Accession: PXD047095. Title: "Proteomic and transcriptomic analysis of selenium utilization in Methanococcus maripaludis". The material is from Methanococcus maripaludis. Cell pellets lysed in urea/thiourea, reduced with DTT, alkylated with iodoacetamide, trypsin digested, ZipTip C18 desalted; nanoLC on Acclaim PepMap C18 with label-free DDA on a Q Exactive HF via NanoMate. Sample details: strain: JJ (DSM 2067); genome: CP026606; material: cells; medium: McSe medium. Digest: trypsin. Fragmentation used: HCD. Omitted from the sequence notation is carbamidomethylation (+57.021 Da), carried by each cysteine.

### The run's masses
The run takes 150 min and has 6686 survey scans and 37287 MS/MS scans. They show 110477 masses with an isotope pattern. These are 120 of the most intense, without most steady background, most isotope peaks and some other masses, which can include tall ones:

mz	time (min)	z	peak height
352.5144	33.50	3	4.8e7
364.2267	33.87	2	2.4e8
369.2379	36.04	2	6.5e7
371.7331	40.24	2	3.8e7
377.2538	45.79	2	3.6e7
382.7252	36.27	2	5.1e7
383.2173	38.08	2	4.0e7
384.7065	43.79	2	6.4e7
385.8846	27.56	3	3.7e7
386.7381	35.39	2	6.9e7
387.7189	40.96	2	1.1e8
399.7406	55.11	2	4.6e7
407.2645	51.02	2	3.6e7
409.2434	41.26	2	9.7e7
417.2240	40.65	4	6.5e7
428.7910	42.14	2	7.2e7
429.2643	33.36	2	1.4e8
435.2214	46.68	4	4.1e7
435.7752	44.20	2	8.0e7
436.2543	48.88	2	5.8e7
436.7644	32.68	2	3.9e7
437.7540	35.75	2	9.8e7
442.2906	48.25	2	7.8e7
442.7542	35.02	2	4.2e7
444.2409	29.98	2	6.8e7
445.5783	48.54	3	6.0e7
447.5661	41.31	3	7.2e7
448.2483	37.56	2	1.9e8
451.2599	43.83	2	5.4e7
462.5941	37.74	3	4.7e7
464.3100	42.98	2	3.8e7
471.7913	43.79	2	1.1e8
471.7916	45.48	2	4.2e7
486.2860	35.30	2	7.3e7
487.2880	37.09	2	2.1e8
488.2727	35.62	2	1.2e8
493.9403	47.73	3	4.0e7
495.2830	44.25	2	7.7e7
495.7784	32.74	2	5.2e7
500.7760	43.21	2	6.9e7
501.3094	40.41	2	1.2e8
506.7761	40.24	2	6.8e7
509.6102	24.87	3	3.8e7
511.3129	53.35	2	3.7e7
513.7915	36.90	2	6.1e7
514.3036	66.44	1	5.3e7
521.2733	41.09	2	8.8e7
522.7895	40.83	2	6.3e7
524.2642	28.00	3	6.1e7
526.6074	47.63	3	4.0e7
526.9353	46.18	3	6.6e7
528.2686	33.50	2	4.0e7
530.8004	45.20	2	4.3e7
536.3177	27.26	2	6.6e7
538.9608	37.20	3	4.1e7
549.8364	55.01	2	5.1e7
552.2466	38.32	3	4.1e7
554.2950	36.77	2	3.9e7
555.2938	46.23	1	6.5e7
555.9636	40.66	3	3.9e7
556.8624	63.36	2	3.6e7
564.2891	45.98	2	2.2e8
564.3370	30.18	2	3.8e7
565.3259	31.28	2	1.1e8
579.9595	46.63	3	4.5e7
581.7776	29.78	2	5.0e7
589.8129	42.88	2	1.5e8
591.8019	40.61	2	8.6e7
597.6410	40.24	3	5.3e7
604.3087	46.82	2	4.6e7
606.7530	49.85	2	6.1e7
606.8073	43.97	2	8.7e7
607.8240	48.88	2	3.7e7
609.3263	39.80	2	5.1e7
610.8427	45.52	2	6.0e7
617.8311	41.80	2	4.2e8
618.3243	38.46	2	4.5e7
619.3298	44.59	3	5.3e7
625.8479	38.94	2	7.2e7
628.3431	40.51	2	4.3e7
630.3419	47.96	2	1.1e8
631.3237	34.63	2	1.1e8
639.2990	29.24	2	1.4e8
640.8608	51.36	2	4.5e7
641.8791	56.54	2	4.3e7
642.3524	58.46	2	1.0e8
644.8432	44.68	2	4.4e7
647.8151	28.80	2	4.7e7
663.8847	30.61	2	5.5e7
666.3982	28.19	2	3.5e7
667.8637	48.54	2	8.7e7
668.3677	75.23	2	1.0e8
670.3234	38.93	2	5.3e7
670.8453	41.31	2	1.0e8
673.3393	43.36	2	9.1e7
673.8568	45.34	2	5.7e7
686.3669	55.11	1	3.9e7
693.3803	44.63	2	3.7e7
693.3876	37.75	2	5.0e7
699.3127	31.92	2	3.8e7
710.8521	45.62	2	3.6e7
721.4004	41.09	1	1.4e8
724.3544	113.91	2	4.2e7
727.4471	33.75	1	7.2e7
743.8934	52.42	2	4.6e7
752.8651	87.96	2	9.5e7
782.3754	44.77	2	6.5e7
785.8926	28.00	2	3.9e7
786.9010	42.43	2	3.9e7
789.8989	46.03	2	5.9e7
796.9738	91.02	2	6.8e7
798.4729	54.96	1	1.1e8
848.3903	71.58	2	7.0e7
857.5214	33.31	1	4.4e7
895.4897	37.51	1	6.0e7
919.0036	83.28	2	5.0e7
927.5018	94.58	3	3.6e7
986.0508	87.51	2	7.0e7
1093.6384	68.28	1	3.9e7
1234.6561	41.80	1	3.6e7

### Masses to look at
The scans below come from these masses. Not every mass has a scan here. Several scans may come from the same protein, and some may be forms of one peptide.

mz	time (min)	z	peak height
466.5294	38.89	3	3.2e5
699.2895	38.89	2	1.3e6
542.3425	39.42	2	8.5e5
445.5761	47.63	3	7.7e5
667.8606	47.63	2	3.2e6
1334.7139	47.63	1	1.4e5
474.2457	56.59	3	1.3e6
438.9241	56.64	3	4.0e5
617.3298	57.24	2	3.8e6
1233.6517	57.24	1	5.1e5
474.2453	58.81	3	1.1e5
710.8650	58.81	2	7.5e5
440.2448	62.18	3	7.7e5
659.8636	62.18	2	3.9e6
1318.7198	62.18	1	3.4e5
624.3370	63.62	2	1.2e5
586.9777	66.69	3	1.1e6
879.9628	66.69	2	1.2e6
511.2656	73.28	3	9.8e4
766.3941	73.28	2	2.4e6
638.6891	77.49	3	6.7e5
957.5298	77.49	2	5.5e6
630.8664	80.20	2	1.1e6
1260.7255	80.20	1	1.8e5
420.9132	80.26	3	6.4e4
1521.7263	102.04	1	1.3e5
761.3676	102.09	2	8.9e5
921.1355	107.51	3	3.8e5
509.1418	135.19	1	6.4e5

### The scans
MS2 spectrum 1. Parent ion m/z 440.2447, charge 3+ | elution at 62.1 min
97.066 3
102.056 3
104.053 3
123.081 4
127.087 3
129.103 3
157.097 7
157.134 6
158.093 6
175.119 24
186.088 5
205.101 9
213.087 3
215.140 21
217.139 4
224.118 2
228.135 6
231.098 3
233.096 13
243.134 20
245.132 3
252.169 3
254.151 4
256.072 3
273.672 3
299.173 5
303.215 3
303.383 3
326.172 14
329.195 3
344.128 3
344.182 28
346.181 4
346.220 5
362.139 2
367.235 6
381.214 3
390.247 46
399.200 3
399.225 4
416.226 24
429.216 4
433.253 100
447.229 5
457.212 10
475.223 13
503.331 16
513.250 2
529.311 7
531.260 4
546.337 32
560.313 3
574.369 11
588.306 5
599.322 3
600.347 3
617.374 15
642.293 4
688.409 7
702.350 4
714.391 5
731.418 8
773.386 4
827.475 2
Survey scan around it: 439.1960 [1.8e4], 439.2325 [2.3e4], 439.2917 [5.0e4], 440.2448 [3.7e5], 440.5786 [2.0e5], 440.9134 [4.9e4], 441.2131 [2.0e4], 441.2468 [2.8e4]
Hits:
  LETMINAISK(carb)R | 0.90
Peaks accounted for:
175.119 → y1
346.220 → y2
433.253 → y3
546.337 → y4
273.672 → y4++
617.374 → y5
731.418 → y6
243.134 → b2
344.182 → b3
475.223 → b4
588.306 → b5
702.350 → b6
773.386 → b7
158.093 → y1-NH3
329.195 → y2-NH3
416.226 → y3-NH3
529.311 → y4-NH3
600.347 → y5-NH3
714.391 → y6-NH3
827.475 → y7-NH3
326.172 → b3-H2O
457.212 → b4-H2O
215.140 → a2
447.229 → a4
560.313 → a5
186.088 → int(NA)
205.101 → int(TM-CO)
213.087 → int(ET-H2O)
217.139 → int(MI-CO)
228.135 → int(IN)
231.098 → int(ET)
233.096 → int(TM)
245.132 → int(MI)
299.173 → int(INA)
344.128 → int(ETM-H2O)
346.181 → int(TMI)
362.139 → int(ETM)
102.056 → Imm-E
104.053 → Imm-M

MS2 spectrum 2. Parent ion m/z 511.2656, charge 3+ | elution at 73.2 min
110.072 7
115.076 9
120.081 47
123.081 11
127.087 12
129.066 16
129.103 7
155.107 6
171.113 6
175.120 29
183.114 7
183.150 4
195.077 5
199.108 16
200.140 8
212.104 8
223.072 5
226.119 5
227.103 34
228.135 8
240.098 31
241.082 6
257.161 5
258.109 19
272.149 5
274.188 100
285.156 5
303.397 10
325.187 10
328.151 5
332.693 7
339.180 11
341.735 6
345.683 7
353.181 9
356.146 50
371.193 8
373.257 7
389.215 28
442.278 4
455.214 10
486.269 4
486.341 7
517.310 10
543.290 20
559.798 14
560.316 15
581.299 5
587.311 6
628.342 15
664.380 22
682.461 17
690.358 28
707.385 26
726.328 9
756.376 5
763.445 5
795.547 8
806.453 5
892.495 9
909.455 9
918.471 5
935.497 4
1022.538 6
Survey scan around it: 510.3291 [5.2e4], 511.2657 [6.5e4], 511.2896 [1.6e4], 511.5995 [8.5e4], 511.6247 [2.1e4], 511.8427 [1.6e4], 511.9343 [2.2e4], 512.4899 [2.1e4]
Hits:
  EQLPEEVFK(carb)DVR | 0.90
Peaks accounted for:
175.120 → y1
274.188 → y2
389.215 → y3
560.316 → y4
707.385 → y5
806.453 → y6
935.497 → y7
581.299 → y9++
258.109 → b2
371.193 → b3
726.328 → b6
257.161 → y2-NH3
543.290 → y4-NH3
272.149 → y4-NH3++
690.358 → y5-NH3
345.683 → y5-NH3++
918.471 → y7-NH3
240.098 → b2-H2O
241.082 → b2-NH3
353.181 → b3-H2O
199.108 → int(PE-CO)
227.103 → int(PE)
356.146 → int(PEE)
455.214 → int(PEEV)
120.081 → Imm-F

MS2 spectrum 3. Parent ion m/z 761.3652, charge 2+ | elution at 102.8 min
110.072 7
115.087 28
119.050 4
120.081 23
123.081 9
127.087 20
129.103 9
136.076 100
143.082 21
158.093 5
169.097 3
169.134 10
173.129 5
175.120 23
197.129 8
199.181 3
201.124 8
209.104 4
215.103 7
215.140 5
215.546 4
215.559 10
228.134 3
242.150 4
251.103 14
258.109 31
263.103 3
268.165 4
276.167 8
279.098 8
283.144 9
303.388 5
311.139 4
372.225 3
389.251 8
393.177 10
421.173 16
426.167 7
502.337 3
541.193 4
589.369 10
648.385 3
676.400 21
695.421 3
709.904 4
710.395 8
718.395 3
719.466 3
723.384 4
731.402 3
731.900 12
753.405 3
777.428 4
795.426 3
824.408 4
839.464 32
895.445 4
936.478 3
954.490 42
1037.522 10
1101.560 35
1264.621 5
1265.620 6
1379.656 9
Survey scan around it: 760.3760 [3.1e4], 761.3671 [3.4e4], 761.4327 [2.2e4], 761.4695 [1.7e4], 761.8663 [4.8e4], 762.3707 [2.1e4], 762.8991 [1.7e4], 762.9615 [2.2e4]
Hits:
  (carb)-VDYFDYSSLLTR | 0.85
  something unlisted | 0.15
Peaks accounted for:
175.120 → y1
276.167 → y2
389.251 → y3
502.337 → y4
589.369 → y5
676.400 → y6
839.464 → y7
954.490 → y8
1101.560 → y9
1264.621 → y10
1379.656 → y11
143.082 → b1
258.109 → b2
421.173 → b3
158.093 → y1-NH3
372.225 → y3-NH3
936.478 → y8-H2O
115.087 → a1
393.177 → a3
173.129 → int(SL-CO)
197.129 → int(LT-H2O)
201.124 → int(SL)
215.140 → int(LT)
251.103 → int(YS)
263.103 → int(FD)
279.098 → int(DY)
283.144 → int(YF-CO)
311.139 → int(YF)
426.167 → int(DYF)
541.193 → int(DYFD)
120.081 → Imm-F
136.076 → Imm-Y
1265.620 → y10 iso1

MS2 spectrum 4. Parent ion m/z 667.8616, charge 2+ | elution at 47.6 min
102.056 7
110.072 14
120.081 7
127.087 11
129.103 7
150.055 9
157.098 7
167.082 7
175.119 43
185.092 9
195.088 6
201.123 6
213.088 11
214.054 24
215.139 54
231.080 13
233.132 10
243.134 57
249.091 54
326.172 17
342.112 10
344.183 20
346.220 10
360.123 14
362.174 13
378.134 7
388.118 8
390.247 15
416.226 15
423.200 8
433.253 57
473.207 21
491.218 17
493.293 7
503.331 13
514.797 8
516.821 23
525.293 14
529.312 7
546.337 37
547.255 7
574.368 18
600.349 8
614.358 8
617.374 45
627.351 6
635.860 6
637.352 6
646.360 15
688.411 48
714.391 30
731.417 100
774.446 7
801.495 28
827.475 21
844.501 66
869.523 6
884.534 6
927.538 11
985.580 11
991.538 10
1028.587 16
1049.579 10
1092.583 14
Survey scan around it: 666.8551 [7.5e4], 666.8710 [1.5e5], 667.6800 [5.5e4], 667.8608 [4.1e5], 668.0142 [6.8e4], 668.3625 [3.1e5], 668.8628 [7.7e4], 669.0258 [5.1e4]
Against scan 1, the neutral mass is about 16.00 Da heavier. Recurring here: that scan's b2, b3, y1, y2, y3, y4, y5 and y6. Moved by the same mass: scan 1's b4 to 491.218.
Hits:
  LETM(ox)INAISK(carb)R | 0.90
Peaks accounted for:
175.119 → y1
346.220 → y2
433.253 → y3
546.337 → y4
617.374 → y5
731.417 → y6
844.501 → y7
991.538 → y8
1092.583 → y9
243.134 → b2
344.183 → b3
491.218 → b4
416.226 → y3-NH3
529.312 → y4-NH3
600.349 → y5-NH3
714.391 → y6-NH3
827.475 → y7-NH3
927.538 → y8-CH4SO
1028.587 → y9-CH4SO
326.172 → b3-H2O
473.207 → b4-H2O
215.139 → a2
635.860 → p-CH4SO++
201.123 → int(IS)
231.080 → int(TM(ox)-H2O)
249.091 → int(TM(ox))
360.123 → int(ETM(ox)-H2O)
362.174 → int(TM(ox)I)
378.134 → int(ETM(ox))
102.056 → Imm-E

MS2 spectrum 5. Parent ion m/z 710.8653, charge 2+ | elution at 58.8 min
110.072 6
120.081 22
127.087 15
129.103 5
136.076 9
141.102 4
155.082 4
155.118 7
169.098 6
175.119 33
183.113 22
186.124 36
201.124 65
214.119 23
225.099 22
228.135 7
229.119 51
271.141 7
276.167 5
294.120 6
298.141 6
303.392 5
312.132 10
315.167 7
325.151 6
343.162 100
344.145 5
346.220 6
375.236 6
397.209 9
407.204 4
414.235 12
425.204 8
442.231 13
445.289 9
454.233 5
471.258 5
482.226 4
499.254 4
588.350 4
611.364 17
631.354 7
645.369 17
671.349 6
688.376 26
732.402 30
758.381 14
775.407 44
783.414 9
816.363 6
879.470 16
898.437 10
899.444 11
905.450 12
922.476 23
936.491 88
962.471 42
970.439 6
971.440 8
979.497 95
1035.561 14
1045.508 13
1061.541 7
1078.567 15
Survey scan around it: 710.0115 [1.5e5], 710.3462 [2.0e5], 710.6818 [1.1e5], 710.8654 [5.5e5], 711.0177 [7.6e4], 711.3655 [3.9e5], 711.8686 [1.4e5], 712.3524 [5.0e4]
Hits:
  DLNVGFSGGEVK(carb)R | 0.90
Peaks accounted for:
175.119 → y1
346.220 → y2
445.289 → y3
631.354 → y5
688.376 → y6
775.407 → y7
922.476 → y8
979.497 → y9
1078.567 → y10
229.119 → b2
343.162 → b3
442.231 → b4
499.254 → b5
671.349 → y6-NH3
758.381 → y7-NH3
905.450 → y8-NH3
962.471 → y9-NH3
1061.541 → y10-NH3
325.151 → b3-H2O
425.204 → b4-NH3
482.226 → b5-NH3
201.124 → a2
315.167 → a3
414.235 → a4
471.258 → a5
186.124 → int(NV-CO)
214.119 → int(NV)
228.135 → int(LN)
271.141 → int(NVG)
120.081 → Imm-F

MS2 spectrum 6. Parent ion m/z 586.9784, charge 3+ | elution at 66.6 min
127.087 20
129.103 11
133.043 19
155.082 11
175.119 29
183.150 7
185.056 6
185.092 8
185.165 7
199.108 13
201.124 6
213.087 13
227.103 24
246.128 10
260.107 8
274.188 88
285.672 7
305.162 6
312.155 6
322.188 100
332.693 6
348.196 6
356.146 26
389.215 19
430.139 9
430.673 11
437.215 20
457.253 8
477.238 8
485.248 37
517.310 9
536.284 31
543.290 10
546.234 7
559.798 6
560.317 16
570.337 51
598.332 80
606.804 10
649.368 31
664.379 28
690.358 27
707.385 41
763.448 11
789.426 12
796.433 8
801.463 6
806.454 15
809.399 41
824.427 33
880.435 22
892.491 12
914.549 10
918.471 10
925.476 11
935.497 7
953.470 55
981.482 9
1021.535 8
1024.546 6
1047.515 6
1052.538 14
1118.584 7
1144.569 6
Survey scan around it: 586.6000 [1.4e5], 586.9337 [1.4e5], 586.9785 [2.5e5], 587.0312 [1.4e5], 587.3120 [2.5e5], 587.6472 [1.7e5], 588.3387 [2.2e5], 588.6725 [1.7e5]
Compared with scan 2, this peptide measures about 227.14 Da heavier. The peaks in common include that scan's y1, y2, y3, y4, y5, y6 and y7. Shifted by that mass: scan 2's b2 to 485.248 (b4 here), b3 to 598.332 (b5 here), b6 to 953.470 (b8 here).
Hits:
  AREQLPEEVFK(carb)DVR | 0.90
Peaks accounted for:
175.119 → y1
274.188 → y2
389.215 → y3
560.317 → y4
707.385 → y5
806.454 → y6
935.497 → y7
485.248 → b4
598.332 → b5
348.196 → b6++
824.427 → b7
953.470 → b8
477.238 → b8++
1052.538 → b9
543.290 → y4-NH3
690.358 → y5-NH3
789.426 → y6-NH3
918.471 → y7-NH3
1047.515 → y8-NH3
1144.569 → y9-NH3
457.253 → a4
570.337 → a5
796.433 → a7
925.476 → a8
1024.546 → a9
199.108 → int(PE-CO)
227.103 → int(PE)
356.146 → int(PEE)

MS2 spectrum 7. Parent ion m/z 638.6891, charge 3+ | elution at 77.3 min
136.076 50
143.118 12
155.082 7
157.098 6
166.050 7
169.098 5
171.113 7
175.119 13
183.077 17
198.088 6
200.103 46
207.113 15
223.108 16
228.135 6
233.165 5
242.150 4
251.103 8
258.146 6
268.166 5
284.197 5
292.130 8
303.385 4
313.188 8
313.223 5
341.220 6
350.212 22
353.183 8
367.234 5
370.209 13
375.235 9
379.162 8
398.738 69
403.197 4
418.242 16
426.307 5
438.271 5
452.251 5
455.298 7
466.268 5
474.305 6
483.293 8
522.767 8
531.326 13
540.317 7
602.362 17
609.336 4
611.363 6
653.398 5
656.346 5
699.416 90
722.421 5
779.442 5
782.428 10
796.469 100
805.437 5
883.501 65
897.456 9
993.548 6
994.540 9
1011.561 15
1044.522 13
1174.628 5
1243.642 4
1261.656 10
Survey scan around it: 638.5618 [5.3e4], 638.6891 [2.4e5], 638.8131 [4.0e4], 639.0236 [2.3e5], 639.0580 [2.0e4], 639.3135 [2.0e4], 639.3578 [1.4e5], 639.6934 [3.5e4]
Hits:
  AQLGIGISYQSPPAISGVR | 0.99
Peaks accounted for:
175.119 → y1
418.242 → y4
531.326 → y5
602.362 → y6
699.416 → y7
350.212 → y7++
796.469 → y8
398.738 → y8++
883.501 → y9
1011.561 → y10
1174.628 → y11
1261.656 → y12
200.103 → b2
313.188 → b3
370.209 → b4
483.293 → b5
540.317 → b6
653.398 → b7
779.442 → y8-NH3
993.548 → y10-H2O
994.540 → y10-NH3
1243.642 → y12-H2O
183.077 → b2-NH3
353.183 → b4-NH3
466.268 → b5-NH3
722.421 → b8-H2O
455.298 → a5
143.118 → int(LG-CO)
157.098 → int(GV)
169.098 → int(PA)
171.113 → int(LG)
223.108 → int(SY-CO)
228.135 → int(GIG)
242.150 → int(QL)
251.103 → int(SY)
258.146 → int(GIS)
284.197 → int(LGI)
292.130 → int(YQ)
341.220 → int(LGIG)
379.162 → int(SYQ)
136.076 → Imm-Y

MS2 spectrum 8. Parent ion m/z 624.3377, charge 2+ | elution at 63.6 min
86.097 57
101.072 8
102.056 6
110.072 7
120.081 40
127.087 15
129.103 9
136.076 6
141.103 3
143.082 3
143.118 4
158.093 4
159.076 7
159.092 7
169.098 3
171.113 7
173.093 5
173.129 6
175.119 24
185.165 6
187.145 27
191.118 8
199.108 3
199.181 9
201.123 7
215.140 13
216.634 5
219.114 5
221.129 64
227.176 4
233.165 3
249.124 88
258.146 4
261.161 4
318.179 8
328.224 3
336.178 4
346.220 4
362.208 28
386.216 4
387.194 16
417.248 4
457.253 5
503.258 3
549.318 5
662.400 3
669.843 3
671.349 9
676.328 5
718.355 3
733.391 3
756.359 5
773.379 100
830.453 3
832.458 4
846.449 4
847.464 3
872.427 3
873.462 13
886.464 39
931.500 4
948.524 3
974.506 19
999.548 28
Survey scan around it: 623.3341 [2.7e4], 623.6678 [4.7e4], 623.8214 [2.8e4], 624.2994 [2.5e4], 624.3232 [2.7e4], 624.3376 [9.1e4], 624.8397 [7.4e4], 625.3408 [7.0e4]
Hits:
  TFILPTQEE(me)R | 0.85
  something unlisted | 0.15
Peaks accounted for:
175.119 → y1
318.179 → y2
676.328 → y5
773.379 → y6
387.194 → y6++
886.464 → y7
999.548 → y8
249.124 → b2
362.208 → b3
158.093 → y1-NH3
756.359 → y6-NH3
221.129 → a2
171.113 → int(PT-CO)
199.108 → int(PT)
199.181 → int(IL-CO)
227.176 → int(IL)
233.165 → int(FI-CO)
261.161 → int(FI)
86.097 → Imm-L/I
101.072 → Imm-Q
102.056 → Imm-E
120.081 → Imm-F

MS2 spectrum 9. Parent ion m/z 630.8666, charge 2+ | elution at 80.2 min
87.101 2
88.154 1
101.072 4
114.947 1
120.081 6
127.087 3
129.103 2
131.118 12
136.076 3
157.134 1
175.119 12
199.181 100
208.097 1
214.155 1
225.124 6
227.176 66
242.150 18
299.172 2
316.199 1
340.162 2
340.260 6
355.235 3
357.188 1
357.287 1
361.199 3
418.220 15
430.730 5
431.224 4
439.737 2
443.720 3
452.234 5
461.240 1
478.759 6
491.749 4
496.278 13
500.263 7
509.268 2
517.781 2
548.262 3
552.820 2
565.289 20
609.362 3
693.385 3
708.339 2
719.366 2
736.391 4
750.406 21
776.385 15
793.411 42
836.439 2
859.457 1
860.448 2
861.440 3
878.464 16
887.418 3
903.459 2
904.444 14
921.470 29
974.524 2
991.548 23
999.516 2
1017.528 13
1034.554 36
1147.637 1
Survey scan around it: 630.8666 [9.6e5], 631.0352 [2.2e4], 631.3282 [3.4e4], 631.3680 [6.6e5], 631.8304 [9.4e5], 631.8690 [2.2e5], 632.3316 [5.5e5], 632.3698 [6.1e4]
Hits:
  LILQGK(carb)FGWR | 0.90
Peaks accounted for:
175.119 → y1
361.199 → y2
418.220 → y3
565.289 → y4
736.391 → y5
793.411 → y6
921.470 → y7
461.240 → y7++
1034.554 → y8
517.781 → y8++
1147.637 → y9
227.176 → b2
340.260 → b3
548.262 → y4-NH3
719.366 → y5-NH3
776.385 → y6-NH3
904.444 → y7-NH3
1017.528 → y8-NH3
509.268 → y8-NH3++
199.181 → a2
214.155 → int(LQ-CO)
242.150 → int(LQ)
299.172 → int(LQG)
355.235 → int(ILQ)
357.188 → int(QGK(carb))
101.072 → Imm-Q
120.081 → Imm-F

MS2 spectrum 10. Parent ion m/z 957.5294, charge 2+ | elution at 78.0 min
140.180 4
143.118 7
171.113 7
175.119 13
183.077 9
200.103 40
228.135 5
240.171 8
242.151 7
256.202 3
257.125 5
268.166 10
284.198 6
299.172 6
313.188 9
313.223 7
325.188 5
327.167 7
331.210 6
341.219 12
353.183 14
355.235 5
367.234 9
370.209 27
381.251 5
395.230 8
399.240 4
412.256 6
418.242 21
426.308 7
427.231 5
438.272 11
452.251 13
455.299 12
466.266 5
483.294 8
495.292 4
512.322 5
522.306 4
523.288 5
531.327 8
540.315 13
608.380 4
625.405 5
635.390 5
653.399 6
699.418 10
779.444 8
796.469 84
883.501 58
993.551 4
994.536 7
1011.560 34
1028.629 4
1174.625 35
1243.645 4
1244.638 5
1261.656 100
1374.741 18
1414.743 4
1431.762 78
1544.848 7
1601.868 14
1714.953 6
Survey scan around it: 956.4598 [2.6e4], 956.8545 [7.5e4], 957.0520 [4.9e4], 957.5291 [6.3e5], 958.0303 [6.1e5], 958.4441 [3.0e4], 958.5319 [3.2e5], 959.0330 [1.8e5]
Same neutral mass as scan 7, at another charge. Recurring here: scan 7's y4, y5, y7, y8, y9, y10, y11 and y12.
Hits:
  AQLGIGISYQSPPAISGVR | 0.99
Peaks accounted for:
175.119 → y1
331.210 → y3
418.242 → y4
531.327 → y5
699.418 → y7
796.469 → y8
883.501 → y9
1011.560 → y10
1174.625 → y11
1261.656 → y12
1374.741 → y13
1431.762 → y14
1544.848 → y15
1601.868 → y16
1714.953 → y17
200.103 → b2
313.188 → b3
370.209 → b4
483.294 → b5
540.315 → b6
653.399 → b7
779.444 → y8-NH3
993.551 → y10-H2O
994.536 → y10-NH3
1243.645 → y12-H2O
1244.638 → y12-NH3
1414.743 → y14-NH3
183.077 → b2-NH3
353.183 → b4-NH3
466.266 → b5-NH3
522.306 → b6-H2O
523.288 → b6-NH3
635.390 → b7-H2O
455.299 → a5
512.322 → a6
625.405 → a7
143.118 → int(LG-CO)
171.113 → int(LG)
228.135 → int(GIG)
242.151 → int(QL)
284.198 → int(LGI)
299.172 → int(QLG)
341.219 → int(LGIG)
412.256 → int(QLGI)

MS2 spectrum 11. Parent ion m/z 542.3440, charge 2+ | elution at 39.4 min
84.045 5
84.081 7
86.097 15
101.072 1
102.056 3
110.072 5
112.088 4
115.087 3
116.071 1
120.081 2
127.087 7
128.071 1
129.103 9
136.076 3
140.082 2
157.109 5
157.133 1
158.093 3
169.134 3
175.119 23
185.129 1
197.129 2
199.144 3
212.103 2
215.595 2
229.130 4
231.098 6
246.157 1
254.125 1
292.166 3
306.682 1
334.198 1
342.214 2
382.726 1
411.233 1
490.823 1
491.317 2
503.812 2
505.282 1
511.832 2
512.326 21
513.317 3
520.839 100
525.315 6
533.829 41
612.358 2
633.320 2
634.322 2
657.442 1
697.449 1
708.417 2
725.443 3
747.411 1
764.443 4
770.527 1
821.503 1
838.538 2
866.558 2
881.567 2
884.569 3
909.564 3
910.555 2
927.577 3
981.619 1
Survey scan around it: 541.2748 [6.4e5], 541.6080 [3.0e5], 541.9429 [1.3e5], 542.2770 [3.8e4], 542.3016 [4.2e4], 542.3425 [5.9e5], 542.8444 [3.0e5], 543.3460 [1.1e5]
Hits: none found

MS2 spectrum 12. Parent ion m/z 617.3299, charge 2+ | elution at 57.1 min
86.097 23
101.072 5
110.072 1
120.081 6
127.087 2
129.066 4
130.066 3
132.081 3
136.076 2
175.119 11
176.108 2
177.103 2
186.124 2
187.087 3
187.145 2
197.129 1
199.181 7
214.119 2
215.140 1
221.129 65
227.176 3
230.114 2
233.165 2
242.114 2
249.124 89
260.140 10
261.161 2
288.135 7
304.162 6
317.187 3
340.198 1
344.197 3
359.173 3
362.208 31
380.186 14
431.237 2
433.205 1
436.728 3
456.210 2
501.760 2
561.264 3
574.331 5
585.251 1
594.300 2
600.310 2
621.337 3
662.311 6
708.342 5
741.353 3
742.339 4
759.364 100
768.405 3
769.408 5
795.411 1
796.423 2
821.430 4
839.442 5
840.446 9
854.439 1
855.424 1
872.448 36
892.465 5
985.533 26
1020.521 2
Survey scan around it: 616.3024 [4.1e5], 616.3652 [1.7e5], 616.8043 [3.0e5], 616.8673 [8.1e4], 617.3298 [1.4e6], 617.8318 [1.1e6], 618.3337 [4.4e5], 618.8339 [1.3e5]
Against scan 8, the neutral mass is about 14.02 Da lighter. The peaks in common include scan 8's b2, b3 and y1. Moved by the same mass, divided by the ion's charge: scan 8's y2 to 304.162, y5 to 662.311, y6 to 759.364, y6++ to 380.186, y7 to 872.448.
Hits:
  TFILPTQEER | 0.99
Peaks accounted for:
175.119 → y1
304.162 → y2
433.205 → y3
561.264 → y4
662.311 → y5
759.364 → y6
380.186 → y6++
872.448 → y7
436.728 → y7++
985.533 → y8
249.124 → b2
362.208 → b3
741.353 → y6-H2O
742.339 → y6-NH3
854.439 → y7-H2O
855.424 → y7-NH3
344.197 → b3-H2O
221.129 → a2
199.181 → int(IL-CO)
227.176 → int(IL)
230.114 → int(TQ)
233.165 → int(FI-CO)
261.161 → int(FI)
456.210 → int(PTQE)
585.251 → int(PTQEE)
86.097 → Imm-L/I
101.072 → Imm-Q
120.081 → Imm-F

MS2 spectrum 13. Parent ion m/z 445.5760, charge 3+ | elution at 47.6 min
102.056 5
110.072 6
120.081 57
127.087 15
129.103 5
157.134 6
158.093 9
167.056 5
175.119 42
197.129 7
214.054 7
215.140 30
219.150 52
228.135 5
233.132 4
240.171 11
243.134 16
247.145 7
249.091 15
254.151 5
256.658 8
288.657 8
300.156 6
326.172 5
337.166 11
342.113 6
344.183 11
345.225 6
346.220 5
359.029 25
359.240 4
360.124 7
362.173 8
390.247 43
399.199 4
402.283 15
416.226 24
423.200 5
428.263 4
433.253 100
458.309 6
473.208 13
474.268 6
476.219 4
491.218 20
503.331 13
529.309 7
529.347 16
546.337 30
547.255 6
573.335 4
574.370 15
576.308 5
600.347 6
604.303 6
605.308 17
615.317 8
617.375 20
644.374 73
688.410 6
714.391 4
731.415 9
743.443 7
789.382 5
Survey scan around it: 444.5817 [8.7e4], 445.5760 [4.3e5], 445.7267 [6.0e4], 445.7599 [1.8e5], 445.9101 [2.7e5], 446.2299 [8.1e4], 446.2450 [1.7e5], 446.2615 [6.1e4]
The same neutral mass as scan 4, in a different charge state and at about the same time. The peaks in common include that scan's b3, b4, y1, y2, y3, y4, y5 and y6.
Hits:
  LETM(ox)INAISK(carb)R | 0.90
Peaks accounted for:
175.119 → y1
346.220 → y2
433.253 → y3
546.337 → y4
617.375 → y5
731.415 → y6
243.134 → b2
344.183 → b3
491.218 → b4
604.303 → b5
789.382 → b7
158.093 → y1-NH3
416.226 → y3-NH3
529.309 → y4-NH3
600.347 → y5-NH3
714.391 → y6-NH3
326.172 → b3-H2O
473.208 → b4-H2O
215.140 → a2
576.308 → a5
362.173 → int(TM(ox)I)
476.219 → int(TM(ox)IN)
102.056 → Imm-E

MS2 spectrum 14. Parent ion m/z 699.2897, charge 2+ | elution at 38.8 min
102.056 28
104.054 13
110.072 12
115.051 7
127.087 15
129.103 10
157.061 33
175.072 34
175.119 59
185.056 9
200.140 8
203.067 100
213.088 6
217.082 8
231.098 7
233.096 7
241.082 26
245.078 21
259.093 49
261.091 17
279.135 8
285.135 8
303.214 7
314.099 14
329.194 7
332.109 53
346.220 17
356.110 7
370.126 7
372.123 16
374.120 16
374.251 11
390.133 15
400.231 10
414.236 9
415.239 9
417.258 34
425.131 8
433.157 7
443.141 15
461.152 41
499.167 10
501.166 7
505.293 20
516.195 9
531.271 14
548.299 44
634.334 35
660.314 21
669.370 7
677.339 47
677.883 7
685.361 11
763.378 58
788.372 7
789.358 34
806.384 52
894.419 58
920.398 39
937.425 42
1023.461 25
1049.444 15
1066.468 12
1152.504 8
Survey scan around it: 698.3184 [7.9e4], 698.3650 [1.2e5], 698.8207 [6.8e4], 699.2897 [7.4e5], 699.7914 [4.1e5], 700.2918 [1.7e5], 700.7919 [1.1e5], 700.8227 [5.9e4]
Hits:
  SDEEMEEMAK(carb)R | 0.90
Peaks accounted for:
175.119 → y1
346.220 → y2
417.258 → y3
548.299 → y4
677.339 → y5
806.384 → y6
937.425 → y7
1066.468 → y8
203.067 → b2
332.109 → b3
461.152 → b4
329.194 → y2-NH3
400.231 → y3-NH3
531.271 → y4-NH3
660.314 → y5-NH3
788.372 → y6-H2O
789.358 → y6-NH3
920.398 → y7-NH3
1049.444 → y8-NH3
185.056 → b2-H2O
314.099 → b3-H2O
443.141 → b4-H2O
175.072 → a2
433.157 → a4
217.082 → int(DE-CO)
231.098 → int(EE-CO)
233.096 → int(EM-CO)
241.082 → int(EE-H2O)
245.078 → int(DE)
259.093 → int(EE)
261.091 → int(EM)
356.110 → int(DEE-H2O)
372.123 → int(EEM-H2O)
374.120 → int(DEE)
390.133 → int(EEM)
102.056 → Imm-E
104.054 → Imm-M

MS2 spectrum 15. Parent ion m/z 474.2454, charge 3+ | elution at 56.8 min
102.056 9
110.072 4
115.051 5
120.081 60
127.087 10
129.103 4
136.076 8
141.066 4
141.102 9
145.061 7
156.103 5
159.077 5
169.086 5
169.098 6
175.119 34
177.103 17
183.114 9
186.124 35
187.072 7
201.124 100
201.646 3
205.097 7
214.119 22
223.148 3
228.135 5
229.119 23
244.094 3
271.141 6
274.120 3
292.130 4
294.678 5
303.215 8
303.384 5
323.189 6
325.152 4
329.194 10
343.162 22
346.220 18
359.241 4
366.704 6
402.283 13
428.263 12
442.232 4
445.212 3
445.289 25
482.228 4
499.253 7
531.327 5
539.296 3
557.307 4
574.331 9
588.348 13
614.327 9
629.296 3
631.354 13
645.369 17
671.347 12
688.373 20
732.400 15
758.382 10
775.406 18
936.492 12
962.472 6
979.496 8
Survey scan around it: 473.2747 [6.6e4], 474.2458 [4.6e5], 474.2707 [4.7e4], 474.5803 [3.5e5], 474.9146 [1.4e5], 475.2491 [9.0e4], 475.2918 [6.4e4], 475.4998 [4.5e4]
Hits: no reliable match

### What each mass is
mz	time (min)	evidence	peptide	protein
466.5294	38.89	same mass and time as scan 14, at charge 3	SDEEMEEMAK(carb)R	yurY
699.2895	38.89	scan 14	SDEEMEEMAK(carb)R	yurY
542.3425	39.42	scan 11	unknown	-
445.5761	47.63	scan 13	LETM(ox)INAISK(carb)R	yurY
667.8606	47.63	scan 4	LETM(ox)INAISK(carb)R	yurY
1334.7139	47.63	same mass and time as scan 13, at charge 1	LETM(ox)INAISK(carb)R	yurY
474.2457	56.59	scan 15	unknown	-
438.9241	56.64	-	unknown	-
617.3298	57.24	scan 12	TFILPTQEER	purF
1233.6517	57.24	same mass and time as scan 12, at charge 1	TFILPTQEER	purF
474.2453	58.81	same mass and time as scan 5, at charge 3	DLNVGFSGGEVK(carb)R	yurY
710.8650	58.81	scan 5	DLNVGFSGGEVK(carb)R	yurY
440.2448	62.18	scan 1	LETMINAISK(carb)R	yurY
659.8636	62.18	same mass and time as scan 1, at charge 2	LETMINAISK(carb)R	yurY
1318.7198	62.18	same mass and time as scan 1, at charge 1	LETMINAISK(carb)R	yurY
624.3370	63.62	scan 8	TFILPTQEE(me)R	purF
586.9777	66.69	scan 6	AREQLPEEVFK(carb)DVR	eif2b
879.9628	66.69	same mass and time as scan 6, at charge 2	AREQLPEEVFK(carb)DVR	eif2b
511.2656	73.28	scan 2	EQLPEEVFK(carb)DVR	eif2b
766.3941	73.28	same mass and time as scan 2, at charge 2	EQLPEEVFK(carb)DVR	eif2b
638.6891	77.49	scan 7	AQLGIGISYQSPPAISGVR	yurY
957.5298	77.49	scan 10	AQLGIGISYQSPPAISGVR	yurY
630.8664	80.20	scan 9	LILQGK(carb)FGWR	eif2b
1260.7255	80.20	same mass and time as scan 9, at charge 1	LILQGK(carb)FGWR	eif2b
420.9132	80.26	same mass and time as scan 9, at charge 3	LILQGK(carb)FGWR	eif2b
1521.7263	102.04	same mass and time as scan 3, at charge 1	(carb)-VDYFDYSSLLTR	eif2b
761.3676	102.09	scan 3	(carb)-VDYFDYSSLLTR	eif2b
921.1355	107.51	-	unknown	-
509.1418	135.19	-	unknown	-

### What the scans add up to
- Scans 1, 4, 5, 7, 10, 13 and 14: 4 peptides of ABC transporter ATP-binding protein (yurY, A0A2L1CCE6). These scans cover residues 76-116 and 126-138 of its 248 residues.
- Scans 2, 3, 6 and 9: 4 peptides of Translation initiation factor 2 subunit beta (eif2b, Q6M0H3). These scans cover residues 2-27 and 80-89 of its 138 residues.